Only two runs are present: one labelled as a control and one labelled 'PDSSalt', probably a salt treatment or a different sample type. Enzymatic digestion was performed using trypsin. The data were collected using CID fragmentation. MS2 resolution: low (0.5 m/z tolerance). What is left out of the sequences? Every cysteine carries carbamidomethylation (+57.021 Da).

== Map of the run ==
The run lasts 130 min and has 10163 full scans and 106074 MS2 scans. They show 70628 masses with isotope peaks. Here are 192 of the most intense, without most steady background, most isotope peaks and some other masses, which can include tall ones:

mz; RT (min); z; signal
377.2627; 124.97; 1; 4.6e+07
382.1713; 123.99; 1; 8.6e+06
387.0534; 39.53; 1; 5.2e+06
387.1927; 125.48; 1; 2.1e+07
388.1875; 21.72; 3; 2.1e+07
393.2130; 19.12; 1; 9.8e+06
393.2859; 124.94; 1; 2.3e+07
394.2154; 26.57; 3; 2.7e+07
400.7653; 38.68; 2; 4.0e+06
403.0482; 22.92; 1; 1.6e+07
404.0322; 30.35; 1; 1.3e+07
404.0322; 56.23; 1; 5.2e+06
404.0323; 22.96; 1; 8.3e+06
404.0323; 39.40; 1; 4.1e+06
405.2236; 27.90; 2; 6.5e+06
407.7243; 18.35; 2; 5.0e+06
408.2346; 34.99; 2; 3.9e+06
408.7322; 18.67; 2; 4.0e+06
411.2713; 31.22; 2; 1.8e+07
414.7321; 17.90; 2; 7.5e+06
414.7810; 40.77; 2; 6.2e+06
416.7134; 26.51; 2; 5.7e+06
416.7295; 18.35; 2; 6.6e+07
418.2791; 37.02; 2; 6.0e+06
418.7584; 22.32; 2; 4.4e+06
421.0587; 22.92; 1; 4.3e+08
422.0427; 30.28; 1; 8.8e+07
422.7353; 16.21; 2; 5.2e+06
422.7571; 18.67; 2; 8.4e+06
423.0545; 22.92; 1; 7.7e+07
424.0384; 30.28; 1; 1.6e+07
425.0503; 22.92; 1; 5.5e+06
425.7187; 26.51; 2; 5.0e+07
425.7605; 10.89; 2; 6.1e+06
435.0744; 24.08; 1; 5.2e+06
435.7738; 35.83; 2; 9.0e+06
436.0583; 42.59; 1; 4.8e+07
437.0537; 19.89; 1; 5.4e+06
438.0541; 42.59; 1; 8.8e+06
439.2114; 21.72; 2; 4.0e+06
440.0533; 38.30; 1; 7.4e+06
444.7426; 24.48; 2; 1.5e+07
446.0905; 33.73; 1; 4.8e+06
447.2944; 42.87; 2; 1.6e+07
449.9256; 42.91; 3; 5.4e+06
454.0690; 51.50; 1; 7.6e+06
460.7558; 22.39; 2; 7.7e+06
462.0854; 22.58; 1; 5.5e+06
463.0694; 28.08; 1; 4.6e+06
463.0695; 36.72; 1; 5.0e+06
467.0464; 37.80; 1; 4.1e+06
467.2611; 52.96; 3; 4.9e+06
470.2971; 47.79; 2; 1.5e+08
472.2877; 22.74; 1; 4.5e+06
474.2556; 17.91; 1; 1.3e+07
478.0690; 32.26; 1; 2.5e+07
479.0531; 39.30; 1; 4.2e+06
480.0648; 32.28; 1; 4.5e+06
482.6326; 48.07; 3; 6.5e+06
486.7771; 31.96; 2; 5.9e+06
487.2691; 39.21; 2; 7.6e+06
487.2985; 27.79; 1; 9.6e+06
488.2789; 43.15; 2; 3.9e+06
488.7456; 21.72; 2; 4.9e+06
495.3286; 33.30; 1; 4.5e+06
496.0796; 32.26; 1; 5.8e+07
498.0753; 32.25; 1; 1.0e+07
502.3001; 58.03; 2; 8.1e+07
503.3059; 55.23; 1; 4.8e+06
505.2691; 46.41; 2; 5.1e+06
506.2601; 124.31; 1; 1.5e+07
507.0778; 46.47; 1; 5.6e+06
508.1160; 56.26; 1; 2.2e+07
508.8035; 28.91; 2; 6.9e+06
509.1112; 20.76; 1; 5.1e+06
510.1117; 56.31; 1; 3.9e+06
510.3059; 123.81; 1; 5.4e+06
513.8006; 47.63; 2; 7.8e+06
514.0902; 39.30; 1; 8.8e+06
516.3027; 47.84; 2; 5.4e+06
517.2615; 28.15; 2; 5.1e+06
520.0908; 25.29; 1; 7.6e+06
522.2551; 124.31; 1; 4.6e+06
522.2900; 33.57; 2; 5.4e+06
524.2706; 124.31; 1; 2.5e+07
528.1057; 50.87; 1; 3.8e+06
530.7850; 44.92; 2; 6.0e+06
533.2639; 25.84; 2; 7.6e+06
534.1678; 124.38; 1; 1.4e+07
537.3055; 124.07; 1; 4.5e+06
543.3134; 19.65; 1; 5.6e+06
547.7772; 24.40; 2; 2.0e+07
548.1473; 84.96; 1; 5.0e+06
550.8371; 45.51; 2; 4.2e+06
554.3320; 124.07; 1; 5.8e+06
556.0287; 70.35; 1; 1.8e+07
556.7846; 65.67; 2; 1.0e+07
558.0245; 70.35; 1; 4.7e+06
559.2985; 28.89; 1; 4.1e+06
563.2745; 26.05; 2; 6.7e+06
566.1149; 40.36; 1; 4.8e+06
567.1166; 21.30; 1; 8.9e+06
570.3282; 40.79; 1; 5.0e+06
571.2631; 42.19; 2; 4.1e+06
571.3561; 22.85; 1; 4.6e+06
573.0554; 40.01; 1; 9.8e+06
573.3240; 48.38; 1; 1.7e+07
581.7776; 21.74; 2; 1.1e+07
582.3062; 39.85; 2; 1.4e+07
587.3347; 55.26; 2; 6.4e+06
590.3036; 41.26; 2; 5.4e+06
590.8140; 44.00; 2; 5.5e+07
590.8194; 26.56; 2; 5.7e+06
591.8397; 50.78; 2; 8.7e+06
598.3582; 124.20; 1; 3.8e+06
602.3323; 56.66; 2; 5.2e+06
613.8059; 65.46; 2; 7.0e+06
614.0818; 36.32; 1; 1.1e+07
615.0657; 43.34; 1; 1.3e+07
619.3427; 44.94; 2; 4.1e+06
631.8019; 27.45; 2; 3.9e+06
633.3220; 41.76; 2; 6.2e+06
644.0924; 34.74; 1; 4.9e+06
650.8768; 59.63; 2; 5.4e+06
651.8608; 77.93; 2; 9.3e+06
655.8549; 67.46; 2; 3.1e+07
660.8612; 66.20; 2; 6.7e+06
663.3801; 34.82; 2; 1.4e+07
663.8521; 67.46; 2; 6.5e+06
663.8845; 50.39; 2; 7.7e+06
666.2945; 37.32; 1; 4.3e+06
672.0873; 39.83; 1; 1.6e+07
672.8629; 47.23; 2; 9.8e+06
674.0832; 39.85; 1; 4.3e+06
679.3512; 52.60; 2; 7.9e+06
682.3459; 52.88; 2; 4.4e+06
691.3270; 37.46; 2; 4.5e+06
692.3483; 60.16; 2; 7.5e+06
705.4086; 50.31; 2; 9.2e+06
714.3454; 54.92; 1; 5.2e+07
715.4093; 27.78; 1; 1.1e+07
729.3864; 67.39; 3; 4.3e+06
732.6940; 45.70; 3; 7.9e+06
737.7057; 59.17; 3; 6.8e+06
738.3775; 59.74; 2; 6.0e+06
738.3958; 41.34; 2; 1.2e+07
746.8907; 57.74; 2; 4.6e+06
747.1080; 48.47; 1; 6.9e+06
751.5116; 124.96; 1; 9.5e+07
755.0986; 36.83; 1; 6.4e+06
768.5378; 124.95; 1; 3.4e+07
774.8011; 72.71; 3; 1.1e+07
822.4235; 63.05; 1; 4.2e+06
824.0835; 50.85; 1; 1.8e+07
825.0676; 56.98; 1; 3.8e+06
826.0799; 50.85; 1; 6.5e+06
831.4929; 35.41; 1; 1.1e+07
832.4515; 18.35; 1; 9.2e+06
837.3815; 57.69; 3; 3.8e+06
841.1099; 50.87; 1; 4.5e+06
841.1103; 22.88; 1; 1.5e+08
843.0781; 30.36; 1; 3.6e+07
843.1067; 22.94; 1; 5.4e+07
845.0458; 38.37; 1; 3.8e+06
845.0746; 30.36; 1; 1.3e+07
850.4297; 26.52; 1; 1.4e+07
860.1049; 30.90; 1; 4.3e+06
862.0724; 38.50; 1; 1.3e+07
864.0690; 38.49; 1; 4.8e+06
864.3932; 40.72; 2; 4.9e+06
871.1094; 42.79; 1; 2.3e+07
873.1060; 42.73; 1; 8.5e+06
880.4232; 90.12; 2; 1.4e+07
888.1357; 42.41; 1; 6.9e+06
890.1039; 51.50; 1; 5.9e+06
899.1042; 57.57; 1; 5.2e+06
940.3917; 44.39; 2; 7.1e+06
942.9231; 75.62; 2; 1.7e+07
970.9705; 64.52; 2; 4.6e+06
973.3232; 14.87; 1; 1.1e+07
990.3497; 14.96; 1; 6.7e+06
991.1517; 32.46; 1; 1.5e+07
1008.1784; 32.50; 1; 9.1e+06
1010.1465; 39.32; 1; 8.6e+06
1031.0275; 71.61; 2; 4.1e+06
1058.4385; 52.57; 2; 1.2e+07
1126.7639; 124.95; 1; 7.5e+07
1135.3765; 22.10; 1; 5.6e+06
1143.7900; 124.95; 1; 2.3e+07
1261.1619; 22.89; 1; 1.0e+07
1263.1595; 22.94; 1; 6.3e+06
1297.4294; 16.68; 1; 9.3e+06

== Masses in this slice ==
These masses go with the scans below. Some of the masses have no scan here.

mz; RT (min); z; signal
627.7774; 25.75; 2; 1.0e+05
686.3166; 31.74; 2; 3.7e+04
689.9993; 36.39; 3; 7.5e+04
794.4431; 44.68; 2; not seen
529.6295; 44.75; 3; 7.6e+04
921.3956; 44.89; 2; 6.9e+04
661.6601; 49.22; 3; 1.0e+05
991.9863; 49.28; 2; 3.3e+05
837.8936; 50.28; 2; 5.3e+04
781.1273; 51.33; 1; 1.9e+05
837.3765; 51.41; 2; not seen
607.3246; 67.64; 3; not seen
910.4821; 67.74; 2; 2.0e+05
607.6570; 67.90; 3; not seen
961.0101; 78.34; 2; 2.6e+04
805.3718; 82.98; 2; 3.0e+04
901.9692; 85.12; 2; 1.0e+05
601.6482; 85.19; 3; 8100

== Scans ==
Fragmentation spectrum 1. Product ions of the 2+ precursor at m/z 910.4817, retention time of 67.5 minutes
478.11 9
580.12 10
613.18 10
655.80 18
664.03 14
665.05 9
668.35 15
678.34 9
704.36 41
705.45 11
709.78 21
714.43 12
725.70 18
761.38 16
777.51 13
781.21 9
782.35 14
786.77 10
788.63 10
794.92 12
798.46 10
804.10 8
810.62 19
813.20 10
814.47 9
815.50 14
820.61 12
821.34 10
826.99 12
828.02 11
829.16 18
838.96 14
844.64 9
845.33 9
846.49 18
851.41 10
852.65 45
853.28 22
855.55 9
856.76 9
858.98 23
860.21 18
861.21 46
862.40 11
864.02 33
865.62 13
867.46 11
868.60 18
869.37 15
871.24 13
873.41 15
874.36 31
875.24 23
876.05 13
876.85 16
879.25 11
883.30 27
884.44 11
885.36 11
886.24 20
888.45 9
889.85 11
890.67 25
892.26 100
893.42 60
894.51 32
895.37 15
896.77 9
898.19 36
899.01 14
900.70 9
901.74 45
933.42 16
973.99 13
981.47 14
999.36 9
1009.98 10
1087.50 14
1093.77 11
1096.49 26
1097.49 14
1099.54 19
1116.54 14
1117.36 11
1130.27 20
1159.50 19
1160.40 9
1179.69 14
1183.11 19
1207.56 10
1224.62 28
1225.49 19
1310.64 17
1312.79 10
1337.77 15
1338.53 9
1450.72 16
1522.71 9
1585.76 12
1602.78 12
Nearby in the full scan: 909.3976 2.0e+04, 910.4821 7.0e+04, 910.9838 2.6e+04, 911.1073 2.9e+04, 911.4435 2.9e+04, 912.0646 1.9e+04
Peak identities: {"478.11": "y4", "704.36": "y6 +PE", "867.46": "y7 +Y", "981.47": "y8 +N", "1096.49": "y9 +D", "1224.62": "y10 +Q", "1337.77": "y11 +L", "1450.72": "y12 +L", "1116.54": "b10", "1602.78": "b14", "821.34": "b8-H2O", "1099.54": "b10-NH3", "1585.76": "b14-NH3", "901.74": "parent-H2O^2+", "705.45": "y6 iso1", "1097.49": "y9 iso1", "1117.36": "b10 iso1", "1225.49": "y10 iso1"}
What it could be:
1) QAVALLQDNYPEFIAK, firm

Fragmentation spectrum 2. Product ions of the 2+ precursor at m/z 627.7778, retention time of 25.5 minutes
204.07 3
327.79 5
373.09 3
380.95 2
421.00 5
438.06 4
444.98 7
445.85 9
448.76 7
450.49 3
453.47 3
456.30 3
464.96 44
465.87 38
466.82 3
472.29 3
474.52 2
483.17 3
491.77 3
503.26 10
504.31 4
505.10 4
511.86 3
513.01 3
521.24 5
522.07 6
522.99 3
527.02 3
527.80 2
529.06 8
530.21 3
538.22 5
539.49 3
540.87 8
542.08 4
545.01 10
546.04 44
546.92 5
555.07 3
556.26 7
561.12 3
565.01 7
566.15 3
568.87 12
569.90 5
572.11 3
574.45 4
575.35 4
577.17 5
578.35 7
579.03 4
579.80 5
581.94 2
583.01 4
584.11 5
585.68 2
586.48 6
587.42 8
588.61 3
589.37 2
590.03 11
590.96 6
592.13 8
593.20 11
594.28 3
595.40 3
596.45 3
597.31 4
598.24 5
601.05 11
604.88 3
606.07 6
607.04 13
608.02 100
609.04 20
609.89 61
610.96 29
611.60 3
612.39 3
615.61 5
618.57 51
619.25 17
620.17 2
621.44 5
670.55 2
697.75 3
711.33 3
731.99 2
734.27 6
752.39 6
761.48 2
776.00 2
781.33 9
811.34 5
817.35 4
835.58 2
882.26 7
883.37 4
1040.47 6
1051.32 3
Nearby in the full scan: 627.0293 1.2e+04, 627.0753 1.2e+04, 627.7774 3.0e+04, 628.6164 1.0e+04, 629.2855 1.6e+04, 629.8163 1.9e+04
Peak identities: {"204.07": "y2 +GK", "503.26": "y5 +PSD", "781.33": "y7 +YD", "1040.47": "y10 +GTT", "373.09": "b4", "752.39": "b7 +TYD", "456.30": "b5-H2O", "734.27": "b7-H2O", "504.31": "y5 iso1"}
What it could be:
1) VDGTTYDPSDGK, firm

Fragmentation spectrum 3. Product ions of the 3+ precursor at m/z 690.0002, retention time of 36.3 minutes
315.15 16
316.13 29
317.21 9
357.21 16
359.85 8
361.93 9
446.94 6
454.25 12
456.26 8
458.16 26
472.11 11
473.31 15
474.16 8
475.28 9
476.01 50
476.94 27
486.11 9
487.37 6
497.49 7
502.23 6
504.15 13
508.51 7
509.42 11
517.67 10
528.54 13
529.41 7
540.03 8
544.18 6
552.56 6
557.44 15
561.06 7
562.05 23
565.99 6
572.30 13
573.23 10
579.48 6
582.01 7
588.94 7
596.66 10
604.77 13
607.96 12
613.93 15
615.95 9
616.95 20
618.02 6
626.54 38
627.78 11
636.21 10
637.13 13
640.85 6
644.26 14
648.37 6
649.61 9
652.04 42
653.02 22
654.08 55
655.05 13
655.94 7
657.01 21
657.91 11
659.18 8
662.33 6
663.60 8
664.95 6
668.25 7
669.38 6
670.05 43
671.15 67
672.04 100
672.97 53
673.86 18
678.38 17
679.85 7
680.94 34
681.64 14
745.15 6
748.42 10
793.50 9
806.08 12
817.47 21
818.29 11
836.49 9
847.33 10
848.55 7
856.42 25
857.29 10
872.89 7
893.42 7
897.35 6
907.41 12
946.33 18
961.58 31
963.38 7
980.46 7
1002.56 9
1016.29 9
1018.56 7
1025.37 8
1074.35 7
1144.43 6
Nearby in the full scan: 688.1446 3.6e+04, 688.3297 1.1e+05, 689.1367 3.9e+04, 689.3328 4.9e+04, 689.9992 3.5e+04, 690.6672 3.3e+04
Peak identities: {"357.21": "y3 +PLK", "458.16": "y4 +T", "817.47": "y7 +EDD", "946.33": "y8 +E", "1074.35": "y9 +Q", "616.95": "y11^2+ +AS", "680.94": "y12^2+ +E", "836.49": "b7", "907.41": "b8 +A", "454.25": "b8^2+", "626.54": "b11^2+ +SQE", "748.42": "b13^2+ +ED", "806.08": "b14^2+ +D", "856.42": "b15^2+ +T", "961.58": "b17^2+ +PL", "818.29": "y7 iso1"}
What it could be:
1) IHSQIQEASQEEDDTPLK, firm

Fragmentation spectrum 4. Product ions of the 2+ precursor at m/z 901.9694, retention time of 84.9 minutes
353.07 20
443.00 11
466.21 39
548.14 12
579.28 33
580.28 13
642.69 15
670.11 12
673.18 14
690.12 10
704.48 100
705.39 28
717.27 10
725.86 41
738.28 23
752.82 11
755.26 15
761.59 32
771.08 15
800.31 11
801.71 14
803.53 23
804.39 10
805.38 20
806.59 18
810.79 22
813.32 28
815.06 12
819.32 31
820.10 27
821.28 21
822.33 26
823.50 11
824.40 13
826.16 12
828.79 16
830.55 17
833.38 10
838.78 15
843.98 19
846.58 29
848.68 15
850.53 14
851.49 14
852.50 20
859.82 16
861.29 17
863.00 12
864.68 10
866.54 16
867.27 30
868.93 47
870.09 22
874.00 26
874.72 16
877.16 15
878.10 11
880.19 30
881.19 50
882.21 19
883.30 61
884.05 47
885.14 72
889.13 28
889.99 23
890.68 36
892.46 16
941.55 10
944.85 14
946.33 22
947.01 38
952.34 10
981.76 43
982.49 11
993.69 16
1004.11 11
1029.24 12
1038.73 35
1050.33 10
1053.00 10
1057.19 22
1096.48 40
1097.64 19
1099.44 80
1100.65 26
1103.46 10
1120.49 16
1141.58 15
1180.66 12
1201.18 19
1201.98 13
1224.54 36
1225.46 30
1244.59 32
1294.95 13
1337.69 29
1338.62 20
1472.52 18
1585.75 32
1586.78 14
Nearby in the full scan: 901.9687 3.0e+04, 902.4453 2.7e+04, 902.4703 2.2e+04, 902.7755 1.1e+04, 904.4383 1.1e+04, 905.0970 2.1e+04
Against scan 1, this peptide measures about 17.02 Da lighter. The peaks in common include that scan's y6, y7, y9, y10 and y11. Shifted by that mass: that scan's b10 to 1099.44, b14 to 1585.75.
Peak identities: {"704.48": "y6", "867.27": "y7 +Y", "1096.48": "y9 +DN", "1224.54": "y10 +Q", "1337.69": "y11 +L", "725.86": "y12^2+ +L", "761.59": "y13^2+ +A", "846.58": "y15^2+ +AV", "353.07": "b4", "466.21": "b5 +L", "579.28": "b6 +L", "822.33": "b8 +QD", "1099.44": "b10 +NY", "1585.75": "b14", "805.38": "b8-NH3", "580.28": "b6 iso1", "705.39": "y6 iso1", "823.50": "b8 iso1", "1097.64": "y9 iso1", "1225.46": "y10 iso1", "1338.62": "y11 iso1", "1586.78": "b14 iso1"}
What it could be:
1) [Gln->pyro-Glu]-QAVALLQDNYPEFIAK, firm

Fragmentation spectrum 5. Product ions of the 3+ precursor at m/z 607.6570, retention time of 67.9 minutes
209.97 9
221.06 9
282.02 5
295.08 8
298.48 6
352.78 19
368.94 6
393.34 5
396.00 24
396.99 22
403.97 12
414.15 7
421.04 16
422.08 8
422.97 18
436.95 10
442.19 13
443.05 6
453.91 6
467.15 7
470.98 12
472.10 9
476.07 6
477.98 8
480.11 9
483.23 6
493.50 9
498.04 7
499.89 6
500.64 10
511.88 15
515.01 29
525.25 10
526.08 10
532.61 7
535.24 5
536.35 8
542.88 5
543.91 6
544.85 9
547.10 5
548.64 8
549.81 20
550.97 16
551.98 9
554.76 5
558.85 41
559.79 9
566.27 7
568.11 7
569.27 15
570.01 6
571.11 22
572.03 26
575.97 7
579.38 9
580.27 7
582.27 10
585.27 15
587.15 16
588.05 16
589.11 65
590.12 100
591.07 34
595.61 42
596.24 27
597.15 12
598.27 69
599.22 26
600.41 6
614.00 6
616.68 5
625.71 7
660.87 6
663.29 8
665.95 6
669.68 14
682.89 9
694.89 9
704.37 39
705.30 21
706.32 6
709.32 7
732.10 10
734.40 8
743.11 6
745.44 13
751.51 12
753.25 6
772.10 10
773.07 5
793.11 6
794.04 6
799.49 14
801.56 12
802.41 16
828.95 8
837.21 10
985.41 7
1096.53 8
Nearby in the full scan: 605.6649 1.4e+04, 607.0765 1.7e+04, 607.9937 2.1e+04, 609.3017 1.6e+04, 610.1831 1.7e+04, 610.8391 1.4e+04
Peak identities: {"704.37": "y6", "352.78": "y6^2+", "1096.53": "y9 +DNY", "548.64": "y9^2+", "669.68": "y11^2+ +LQ", "483.23": "b5", "596.24": "b6 +L", "558.85": "b10^2+", "745.44": "b13^2+ +PEF", "579.38": "b6-NH3", "598.27": "b11-H2O^2+", "597.15": "b6 iso1", "705.30": "y6 iso1"}
What it could be:
1) QAVALLQDNYPEFIAK isolated at M+1, speculative

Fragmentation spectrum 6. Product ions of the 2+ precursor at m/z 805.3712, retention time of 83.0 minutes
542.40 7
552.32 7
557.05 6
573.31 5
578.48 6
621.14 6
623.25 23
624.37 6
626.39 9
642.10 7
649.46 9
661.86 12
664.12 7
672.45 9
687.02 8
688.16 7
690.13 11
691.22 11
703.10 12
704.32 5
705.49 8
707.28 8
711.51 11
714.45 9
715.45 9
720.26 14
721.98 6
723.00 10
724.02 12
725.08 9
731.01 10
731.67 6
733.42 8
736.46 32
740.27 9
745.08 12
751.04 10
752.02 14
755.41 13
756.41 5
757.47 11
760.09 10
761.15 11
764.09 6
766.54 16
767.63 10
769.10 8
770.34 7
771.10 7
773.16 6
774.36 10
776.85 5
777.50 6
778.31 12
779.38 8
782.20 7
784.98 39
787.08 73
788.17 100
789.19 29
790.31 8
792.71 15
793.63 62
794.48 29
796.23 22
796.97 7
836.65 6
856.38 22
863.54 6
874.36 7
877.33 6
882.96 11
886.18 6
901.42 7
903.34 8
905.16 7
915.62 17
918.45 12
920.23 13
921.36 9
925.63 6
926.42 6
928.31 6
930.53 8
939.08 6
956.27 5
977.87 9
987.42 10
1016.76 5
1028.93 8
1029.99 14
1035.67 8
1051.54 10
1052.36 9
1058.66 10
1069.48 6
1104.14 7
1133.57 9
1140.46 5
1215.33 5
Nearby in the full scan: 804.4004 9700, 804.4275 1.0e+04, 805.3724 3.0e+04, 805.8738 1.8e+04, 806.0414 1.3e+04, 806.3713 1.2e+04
Peak identities: {"552.32": "y4", "623.25": "y5 +A", "736.46": "y6 +I", "1051.54": "y9 +MLA", "690.13": "b7", "874.36": "b9 +LA", "987.42": "b10 +I", "1058.66": "b11 +A", "856.38": "b9-H2O", "796.23": "parent-H2O^2+", "624.37": "y5 iso1", "1052.36": "y9 iso1"}
What it could be:
1) LDSDGAMLAIADMMR, tentative

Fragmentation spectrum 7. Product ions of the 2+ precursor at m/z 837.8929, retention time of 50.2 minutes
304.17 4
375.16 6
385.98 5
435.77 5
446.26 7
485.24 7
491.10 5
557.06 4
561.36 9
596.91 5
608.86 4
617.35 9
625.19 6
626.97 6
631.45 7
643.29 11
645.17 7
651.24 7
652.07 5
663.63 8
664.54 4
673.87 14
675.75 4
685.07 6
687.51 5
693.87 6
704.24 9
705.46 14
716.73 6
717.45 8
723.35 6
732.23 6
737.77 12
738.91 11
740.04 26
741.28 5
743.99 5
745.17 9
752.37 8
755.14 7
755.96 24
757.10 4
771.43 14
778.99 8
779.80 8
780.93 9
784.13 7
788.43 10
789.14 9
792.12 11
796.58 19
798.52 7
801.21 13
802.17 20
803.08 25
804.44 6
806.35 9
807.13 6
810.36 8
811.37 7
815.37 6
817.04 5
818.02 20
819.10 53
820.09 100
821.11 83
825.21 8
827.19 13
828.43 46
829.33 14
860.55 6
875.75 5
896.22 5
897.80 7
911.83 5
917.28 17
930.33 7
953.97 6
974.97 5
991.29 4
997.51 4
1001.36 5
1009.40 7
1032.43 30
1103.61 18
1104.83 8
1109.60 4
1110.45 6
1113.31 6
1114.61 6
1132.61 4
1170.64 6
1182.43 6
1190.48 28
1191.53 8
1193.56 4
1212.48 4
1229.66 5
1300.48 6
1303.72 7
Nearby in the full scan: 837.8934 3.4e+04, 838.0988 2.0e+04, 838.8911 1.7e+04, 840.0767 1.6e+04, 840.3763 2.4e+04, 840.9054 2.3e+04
Peak identities: {"304.17": "y2 +ER", "375.16": "y3 +A", "446.26": "y4 +A", "561.36": "y5 +D", "745.17": "y7 +AL", "917.28": "y9 +GD", "1032.43": "y10 +D", "1103.61": "y11 +A", "1190.48": "y12 +S", "1303.72": "y13 +I", "485.24": "b4", "643.29": "b6 +SA", "815.37": "b8 +DG", "930.33": "b9 +D", "1001.36": "b10 +A", "1114.61": "b11 +L", "1229.66": "b12 +D", "1300.48": "b13 +A", "625.19": "b6-H2O", "828.43": "parent-H2O^2+", "1191.53": "y12 iso1"}
What it could be:
1) LEEISADGDALDAAER, firm

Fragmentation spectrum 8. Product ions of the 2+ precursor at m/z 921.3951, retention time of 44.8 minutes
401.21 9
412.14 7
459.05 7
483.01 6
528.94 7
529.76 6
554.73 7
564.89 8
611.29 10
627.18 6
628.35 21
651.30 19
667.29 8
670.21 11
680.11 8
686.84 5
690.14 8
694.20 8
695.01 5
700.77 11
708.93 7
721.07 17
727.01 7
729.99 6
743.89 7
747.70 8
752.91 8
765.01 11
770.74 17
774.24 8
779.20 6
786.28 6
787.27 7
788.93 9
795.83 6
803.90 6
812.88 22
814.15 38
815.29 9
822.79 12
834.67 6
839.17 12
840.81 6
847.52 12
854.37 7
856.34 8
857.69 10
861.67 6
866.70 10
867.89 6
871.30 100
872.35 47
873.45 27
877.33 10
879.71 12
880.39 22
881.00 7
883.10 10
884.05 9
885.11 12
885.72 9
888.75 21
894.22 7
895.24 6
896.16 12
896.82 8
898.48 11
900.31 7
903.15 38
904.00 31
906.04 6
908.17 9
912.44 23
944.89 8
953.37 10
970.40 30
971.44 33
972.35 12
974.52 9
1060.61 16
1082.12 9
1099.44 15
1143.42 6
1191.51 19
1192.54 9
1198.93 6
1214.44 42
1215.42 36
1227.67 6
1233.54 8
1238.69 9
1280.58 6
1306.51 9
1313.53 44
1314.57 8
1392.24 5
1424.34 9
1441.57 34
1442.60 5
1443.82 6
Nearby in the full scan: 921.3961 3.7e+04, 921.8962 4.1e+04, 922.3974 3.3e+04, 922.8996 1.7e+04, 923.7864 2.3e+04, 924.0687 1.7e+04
Peak identities: {"651.30": "y5", "814.15": "y6 +Y", "871.30": "y7 +G", "970.40": "y8 +V", "1099.44": "y9 +E", "1214.44": "y10 +D", "1313.53": "y11 +V", "1441.57": "y12 +Q", "401.21": "b4", "628.35": "b6 +QV", "971.44": "b9 +DEV", "1191.51": "b11 +GY", "1306.51": "b12 +D", "611.29": "b6-NH3", "953.37": "y8-NH3 or b9-H2O", "912.44": "parent-H2O^2+", "815.29": "y6 iso1", "972.35": "b9 iso1", "1192.54": "b11 iso1", "1215.42": "y10 iso1", "1314.57": "y11 iso1", "1442.60": "y12 iso1"}
What it could be:
1) SDVVQVDEVGYDNCDK, firm

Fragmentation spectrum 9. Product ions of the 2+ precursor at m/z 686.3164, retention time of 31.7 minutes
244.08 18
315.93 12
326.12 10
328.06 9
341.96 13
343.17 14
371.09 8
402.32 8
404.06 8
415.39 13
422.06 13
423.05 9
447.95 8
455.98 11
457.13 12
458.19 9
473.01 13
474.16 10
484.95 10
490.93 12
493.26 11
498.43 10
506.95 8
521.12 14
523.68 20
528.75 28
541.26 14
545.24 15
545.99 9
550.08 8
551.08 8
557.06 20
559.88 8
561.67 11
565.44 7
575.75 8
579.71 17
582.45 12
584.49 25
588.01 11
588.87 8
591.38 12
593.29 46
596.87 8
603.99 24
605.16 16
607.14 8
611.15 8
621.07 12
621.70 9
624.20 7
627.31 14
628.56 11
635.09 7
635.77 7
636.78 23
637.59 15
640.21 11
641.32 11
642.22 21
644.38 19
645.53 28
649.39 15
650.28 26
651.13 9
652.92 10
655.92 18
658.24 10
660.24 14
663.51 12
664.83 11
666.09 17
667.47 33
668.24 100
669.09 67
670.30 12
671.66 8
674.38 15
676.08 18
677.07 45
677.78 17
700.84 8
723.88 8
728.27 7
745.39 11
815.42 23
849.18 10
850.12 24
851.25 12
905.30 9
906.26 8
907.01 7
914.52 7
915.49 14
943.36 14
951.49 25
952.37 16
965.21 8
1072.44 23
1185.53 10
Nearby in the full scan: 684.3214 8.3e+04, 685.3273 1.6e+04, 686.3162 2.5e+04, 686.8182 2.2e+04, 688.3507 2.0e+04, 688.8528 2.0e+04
Peak identities: {"627.31": "y5", "943.36": "y8 +QST", "1072.44": "y9 +E", "1185.53": "y10 +I", "593.29": "y10^2+", "644.38": "b6", "745.39": "b7 +T", "815.42": "y7 or b8-NH3", "677.07": "parent-H2O^2+"}
What it could be:
1) SVIEQSTSDYDK, firm

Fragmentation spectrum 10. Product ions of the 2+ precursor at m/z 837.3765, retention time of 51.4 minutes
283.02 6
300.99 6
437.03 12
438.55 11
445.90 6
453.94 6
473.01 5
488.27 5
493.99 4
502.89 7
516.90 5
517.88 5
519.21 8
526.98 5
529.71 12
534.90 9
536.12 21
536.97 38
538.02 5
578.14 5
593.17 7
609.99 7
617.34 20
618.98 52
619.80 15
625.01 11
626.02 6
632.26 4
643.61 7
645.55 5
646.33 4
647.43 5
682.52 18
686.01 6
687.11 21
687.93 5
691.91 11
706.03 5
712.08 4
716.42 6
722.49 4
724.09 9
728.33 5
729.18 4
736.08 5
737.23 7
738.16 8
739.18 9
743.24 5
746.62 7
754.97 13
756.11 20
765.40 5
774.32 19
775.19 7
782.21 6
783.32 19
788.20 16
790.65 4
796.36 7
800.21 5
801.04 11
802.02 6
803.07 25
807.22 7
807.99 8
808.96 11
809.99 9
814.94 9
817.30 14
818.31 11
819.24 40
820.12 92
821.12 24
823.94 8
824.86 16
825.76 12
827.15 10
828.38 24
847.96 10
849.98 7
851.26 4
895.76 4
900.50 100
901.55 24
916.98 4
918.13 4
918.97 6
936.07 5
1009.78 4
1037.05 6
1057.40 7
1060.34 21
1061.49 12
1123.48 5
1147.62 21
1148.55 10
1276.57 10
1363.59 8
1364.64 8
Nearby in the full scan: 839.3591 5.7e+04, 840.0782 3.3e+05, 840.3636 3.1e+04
Peak identities: {"488.27": "y4", "617.34": "y5 +E", "716.42": "y6 +V", "900.50": "y8 +PS", "1147.62": "y10 +SC", "1276.57": "y11 +E", "1363.59": "y12 +S", "682.52": "y12^2+", "774.32": "b6", "1057.40": "b9 +PSV", "828.38": "parent-H2O^2+", "775.19": "b6 iso1", "901.55": "y8 iso1", "1148.55": "y10 iso1", "1364.64": "y12 iso1"}
What it could be:
1) FYSESCPSVEDVVR, firm

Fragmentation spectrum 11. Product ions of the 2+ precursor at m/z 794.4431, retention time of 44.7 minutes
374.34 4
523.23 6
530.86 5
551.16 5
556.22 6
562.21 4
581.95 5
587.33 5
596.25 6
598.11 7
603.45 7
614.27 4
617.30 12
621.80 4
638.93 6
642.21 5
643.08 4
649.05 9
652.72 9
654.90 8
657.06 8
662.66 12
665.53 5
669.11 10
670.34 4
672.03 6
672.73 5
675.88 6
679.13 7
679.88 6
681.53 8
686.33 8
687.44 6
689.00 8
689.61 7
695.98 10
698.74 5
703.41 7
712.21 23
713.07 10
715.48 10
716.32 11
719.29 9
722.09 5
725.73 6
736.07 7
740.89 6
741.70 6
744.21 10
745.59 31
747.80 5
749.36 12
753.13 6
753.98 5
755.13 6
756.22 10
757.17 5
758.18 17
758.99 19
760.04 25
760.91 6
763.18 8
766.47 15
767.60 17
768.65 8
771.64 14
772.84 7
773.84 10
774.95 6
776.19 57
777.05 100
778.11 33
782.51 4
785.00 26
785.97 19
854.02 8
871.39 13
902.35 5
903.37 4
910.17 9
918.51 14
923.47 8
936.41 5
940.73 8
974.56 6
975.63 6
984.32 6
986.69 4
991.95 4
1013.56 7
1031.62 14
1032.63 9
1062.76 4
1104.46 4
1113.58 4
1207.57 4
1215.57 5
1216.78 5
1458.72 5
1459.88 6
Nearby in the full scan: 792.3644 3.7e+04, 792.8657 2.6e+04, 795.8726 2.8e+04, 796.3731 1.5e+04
Peak identities: {"374.34": "y3 +QVK", "603.45": "y5 +QT", "716.32": "y6 +L", "918.51": "y8 +SD", "1031.62": "y9 +L", "1215.57": "y11 +AI", "1458.72": "y13 +NE", "556.22": "b5", "669.11": "b6 +L", "756.22": "b7 +S", "871.39": "b8 +D", "1013.56": "y9-H2O", "785.00": "parent-H2O^2+", "757.17": "b7 iso1", "1032.63": "y9 iso1", "1459.88": "y13 iso1"}
What it could be:
1) KNEAILSDLQTQVK isolated at M+1, firm

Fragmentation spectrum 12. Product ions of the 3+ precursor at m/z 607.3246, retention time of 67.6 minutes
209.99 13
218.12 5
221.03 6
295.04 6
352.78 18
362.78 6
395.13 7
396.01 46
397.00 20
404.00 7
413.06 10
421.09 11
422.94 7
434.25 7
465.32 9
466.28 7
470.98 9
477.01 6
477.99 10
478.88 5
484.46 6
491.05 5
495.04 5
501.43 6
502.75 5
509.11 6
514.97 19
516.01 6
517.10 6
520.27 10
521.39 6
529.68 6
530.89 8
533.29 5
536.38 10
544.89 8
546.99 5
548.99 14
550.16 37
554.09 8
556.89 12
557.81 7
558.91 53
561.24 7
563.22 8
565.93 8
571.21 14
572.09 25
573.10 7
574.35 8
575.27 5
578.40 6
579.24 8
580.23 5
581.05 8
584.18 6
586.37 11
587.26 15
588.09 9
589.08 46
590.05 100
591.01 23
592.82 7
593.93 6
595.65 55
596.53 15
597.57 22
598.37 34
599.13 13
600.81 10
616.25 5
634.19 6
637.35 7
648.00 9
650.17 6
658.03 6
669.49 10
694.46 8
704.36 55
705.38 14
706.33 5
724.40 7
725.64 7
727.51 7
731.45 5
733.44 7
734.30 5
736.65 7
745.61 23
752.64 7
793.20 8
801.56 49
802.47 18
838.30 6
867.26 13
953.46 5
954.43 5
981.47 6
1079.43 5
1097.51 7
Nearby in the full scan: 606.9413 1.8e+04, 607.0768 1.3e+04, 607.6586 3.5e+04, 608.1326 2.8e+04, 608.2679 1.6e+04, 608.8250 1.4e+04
Same neutral mass as scan 1, in a different charge state and at about the same time. Recurring here: that scan's y6, y7 and y8.
Peak identities: {"218.12": "y2 +AK", "704.36": "y6", "352.78": "y6^2+", "867.26": "y7 +Y", "981.47": "y8 +N", "548.99": "y9^2+ +D", "669.49": "y11^2+ +LQ", "724.40": "b7", "953.46": "b9 +DN", "558.91": "b10^2+ +Y", "745.61": "b13^2+ +PEF", "465.32": "b5-H2O", "598.37": "b11-H2O^2+", "705.38": "y6 iso1"}
What it could be:
1) QAVALLQDNYPEFIAK, firm

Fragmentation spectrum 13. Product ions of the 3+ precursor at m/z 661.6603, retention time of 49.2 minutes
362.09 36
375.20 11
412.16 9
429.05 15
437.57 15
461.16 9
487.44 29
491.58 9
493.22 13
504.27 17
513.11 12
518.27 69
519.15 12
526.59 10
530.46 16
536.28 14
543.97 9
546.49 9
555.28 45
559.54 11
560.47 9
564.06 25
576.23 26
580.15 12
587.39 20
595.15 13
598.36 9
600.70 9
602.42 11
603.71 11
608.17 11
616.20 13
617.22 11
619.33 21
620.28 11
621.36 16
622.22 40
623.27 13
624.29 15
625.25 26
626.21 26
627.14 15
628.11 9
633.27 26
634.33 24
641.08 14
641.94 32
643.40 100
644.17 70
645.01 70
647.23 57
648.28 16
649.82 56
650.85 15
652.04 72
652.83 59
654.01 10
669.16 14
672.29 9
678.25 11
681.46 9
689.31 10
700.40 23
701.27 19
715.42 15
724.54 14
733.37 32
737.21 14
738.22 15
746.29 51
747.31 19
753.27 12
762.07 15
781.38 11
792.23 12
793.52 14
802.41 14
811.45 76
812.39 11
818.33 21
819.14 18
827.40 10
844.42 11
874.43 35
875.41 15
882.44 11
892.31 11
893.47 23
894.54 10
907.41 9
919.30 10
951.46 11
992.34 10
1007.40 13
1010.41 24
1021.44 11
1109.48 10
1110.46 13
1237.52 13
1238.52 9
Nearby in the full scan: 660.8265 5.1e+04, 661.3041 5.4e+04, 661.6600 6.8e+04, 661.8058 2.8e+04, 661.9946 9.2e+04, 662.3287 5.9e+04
Peak identities: {"362.09": "y3 +NTK", "461.16": "y4 +V", "518.27": "y5 +G", "647.23": "y6 +E", "746.29": "y7 +V", "874.43": "y8 +Q", "487.44": "y9^2+ +V", "543.97": "y10^2+ +L", "587.39": "y11^2+ +S", "681.46": "y13^2+ +ST", "827.40": "y15^2+ +YE", "493.22": "b4", "622.22": "b5 +E", "1010.41": "b9", "1109.48": "b10 +V", "555.28": "b10^2+", "1237.52": "b11 +Q", "619.33": "b11^2+", "733.37": "b13^2+ +VE", "762.07": "b14^2+ +G", "811.45": "b15^2+ +V", "519.15": "y5 iso1", "623.27": "b5 iso1", "648.28": "y6 iso1", "747.31": "y7 iso1", "875.41": "y8 iso1", "1238.52": "b11 iso1"}
What it could be:
1) SNQYESTSLVQVEGVNTK, firm

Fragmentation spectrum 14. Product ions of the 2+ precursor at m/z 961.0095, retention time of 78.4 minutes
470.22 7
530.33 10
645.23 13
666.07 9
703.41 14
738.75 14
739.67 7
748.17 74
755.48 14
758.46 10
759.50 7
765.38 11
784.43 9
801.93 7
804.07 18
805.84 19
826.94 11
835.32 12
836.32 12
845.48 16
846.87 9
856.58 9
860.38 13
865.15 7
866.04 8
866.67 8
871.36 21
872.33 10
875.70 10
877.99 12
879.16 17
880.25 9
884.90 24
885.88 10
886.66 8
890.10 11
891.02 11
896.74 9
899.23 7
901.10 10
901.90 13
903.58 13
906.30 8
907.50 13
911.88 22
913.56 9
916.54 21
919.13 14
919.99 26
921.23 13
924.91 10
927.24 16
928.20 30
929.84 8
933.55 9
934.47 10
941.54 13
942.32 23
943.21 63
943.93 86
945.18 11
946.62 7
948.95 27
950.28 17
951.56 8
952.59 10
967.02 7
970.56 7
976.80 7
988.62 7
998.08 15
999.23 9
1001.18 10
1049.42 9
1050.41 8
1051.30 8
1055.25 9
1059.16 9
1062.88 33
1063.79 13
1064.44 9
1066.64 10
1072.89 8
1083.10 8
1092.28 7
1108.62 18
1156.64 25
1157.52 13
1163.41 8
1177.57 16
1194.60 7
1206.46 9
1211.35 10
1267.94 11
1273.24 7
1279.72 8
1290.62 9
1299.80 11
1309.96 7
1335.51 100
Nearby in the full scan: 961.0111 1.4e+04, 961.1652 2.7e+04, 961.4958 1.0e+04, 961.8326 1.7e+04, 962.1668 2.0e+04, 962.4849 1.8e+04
Peak identities: {"530.33": "y5", "645.23": "y6 +D", "758.46": "y7 +I", "871.36": "y8 +L", "970.56": "y9 +V", "1156.64": "y11 +GE", "748.17": "y14^2+ +PQL", "950.28": "b8", "1049.42": "b9 +V", "951.56": "parent-H2O^2+", "872.33": "y8 iso1", "1157.52": "y11 iso1"}
What it could be:
1) FYDPQLGEVLIDGVNIK isolated at M+1, good

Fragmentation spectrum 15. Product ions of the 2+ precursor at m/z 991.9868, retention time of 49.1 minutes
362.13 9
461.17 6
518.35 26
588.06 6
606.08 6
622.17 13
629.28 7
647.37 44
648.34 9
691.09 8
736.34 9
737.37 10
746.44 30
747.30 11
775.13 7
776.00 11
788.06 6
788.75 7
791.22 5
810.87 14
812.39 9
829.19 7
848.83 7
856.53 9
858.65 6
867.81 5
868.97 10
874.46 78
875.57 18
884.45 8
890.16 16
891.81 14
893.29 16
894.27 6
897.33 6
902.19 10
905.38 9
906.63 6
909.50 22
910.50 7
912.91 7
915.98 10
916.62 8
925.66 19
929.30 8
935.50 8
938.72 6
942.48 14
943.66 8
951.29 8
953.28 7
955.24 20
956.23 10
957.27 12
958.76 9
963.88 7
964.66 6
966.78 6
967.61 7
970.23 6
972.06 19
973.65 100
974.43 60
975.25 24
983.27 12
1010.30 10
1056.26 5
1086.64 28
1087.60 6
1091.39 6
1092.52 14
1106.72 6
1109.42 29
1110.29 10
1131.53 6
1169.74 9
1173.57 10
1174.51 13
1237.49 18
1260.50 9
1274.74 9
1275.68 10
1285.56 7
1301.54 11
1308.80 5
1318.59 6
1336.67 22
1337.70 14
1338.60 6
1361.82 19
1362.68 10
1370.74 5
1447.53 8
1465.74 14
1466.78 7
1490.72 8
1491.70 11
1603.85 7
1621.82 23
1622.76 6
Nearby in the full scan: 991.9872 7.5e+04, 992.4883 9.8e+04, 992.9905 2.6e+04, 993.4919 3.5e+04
Same neutral mass as scan 13, in a different charge state and at about the same time. Shared peaks include scan 13's b10, b11, y3, y4, y5, y6, y7 and y8.
Peak identities: {"362.13": "y3 +NTK", "461.17": "y4 +V", "518.35": "y5 +G", "647.37": "y6 +E", "746.44": "y7 +V", "874.46": "y8 +Q", "973.65": "y9 +V", "1086.64": "y10 +L", "1173.57": "y11 +S", "1274.74": "y12 +T", "1361.82": "y13 +S", "1490.72": "y14 +E", "622.17": "b5", "897.33": "b8 +STS", "1109.42": "b10 +LV", "1237.49": "b11 +Q", "1336.67": "b12 +V", "1465.74": "b13 +E", "1621.82": "b15 +GV", "856.53": "y8-H2O", "1092.52": "b10-NH3", "1318.59": "b12-H2O", "1603.85": "b15-H2O", "983.27": "parent-H2O^2+", "648.34": "y6 iso1", "747.30": "y7 iso1", "875.57": "y8 iso1", "1087.60": "y10 iso1", "1110.29": "b10 iso1", "1337.70": "b12 iso1", "1362.68": "y13 iso1", "1466.78": "b13 iso1", "1622.76": "b15 iso1"}
What it could be:
1) SNQYESTSLVQVEGVNTK, firm

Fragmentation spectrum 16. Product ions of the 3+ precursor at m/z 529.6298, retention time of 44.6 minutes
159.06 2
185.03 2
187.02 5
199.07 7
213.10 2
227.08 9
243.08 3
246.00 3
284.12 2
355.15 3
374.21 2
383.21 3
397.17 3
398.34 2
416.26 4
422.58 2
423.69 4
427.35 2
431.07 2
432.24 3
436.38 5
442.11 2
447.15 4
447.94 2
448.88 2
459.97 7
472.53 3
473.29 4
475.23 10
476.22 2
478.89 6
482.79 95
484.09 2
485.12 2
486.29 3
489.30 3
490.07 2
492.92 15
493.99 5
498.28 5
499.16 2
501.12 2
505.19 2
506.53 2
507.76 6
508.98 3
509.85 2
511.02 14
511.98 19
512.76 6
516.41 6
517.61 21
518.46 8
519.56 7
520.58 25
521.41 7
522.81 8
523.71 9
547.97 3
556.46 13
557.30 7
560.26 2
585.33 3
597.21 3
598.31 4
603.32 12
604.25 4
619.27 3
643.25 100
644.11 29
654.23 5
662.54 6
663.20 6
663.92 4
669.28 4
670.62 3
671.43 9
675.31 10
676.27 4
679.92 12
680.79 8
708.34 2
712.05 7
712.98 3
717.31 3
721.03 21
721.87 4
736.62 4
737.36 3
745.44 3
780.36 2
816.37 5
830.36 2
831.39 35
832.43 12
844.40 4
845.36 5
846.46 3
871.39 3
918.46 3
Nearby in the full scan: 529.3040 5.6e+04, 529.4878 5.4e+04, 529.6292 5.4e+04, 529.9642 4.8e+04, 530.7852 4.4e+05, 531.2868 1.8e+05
Peak identities: {"374.21": "y3 +QVK", "475.23": "y4 +T", "603.32": "y5 +Q", "831.39": "y7 +DL", "918.46": "y8 +S", "243.08": "b2 +KN", "556.46": "b5 +EAI", "669.28": "b6 +L", "871.39": "b8 +SD", "492.92": "b9^2+ +L", "671.43": "b12^2+ +QTQ", "721.03": "b13^2+ or y13-H2O^2+", "523.71": "parent-H2O^3+", "476.22": "y4 iso1", "604.25": "y5 iso1", "832.43": "y7 iso1"}
What it could be:
1) KNEAILSDLQTQVK, firm

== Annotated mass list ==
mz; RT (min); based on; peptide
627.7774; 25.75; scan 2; VDGTTYDPSDGK
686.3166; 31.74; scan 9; SVIEQSTSDYDK
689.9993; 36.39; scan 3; IHSQIQEASQEEDDTPLK
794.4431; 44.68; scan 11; KNEAILSDLQTQVK isolated at M+1
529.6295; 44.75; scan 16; KNEAILSDLQTQVK
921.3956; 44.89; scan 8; SDVVQVDEVGYDNCDK
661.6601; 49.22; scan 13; SNQYESTSLVQVEGVNTK
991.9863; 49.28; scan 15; SNQYESTSLVQVEGVNTK
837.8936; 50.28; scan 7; LEEISADGDALDAAER
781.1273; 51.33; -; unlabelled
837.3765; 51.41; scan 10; FYSESCPSVEDVVR
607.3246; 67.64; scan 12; QAVALLQDNYPEFIAK
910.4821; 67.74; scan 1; QAVALLQDNYPEFIAK
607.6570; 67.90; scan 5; QAVALLQDNYPEFIAK isolated at M+1 (only a guess)
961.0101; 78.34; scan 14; FYDPQLGEVLIDGVNIK isolated at M+1
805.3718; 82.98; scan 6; LDSDGAMLAIADMMR (uncertain)
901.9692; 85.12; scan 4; [Gln->pyro-Glu]-QAVALLQDNYPEFIAK
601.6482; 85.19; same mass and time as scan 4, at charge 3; [Gln->pyro-Glu]-QAVALLQDNYPEFIAK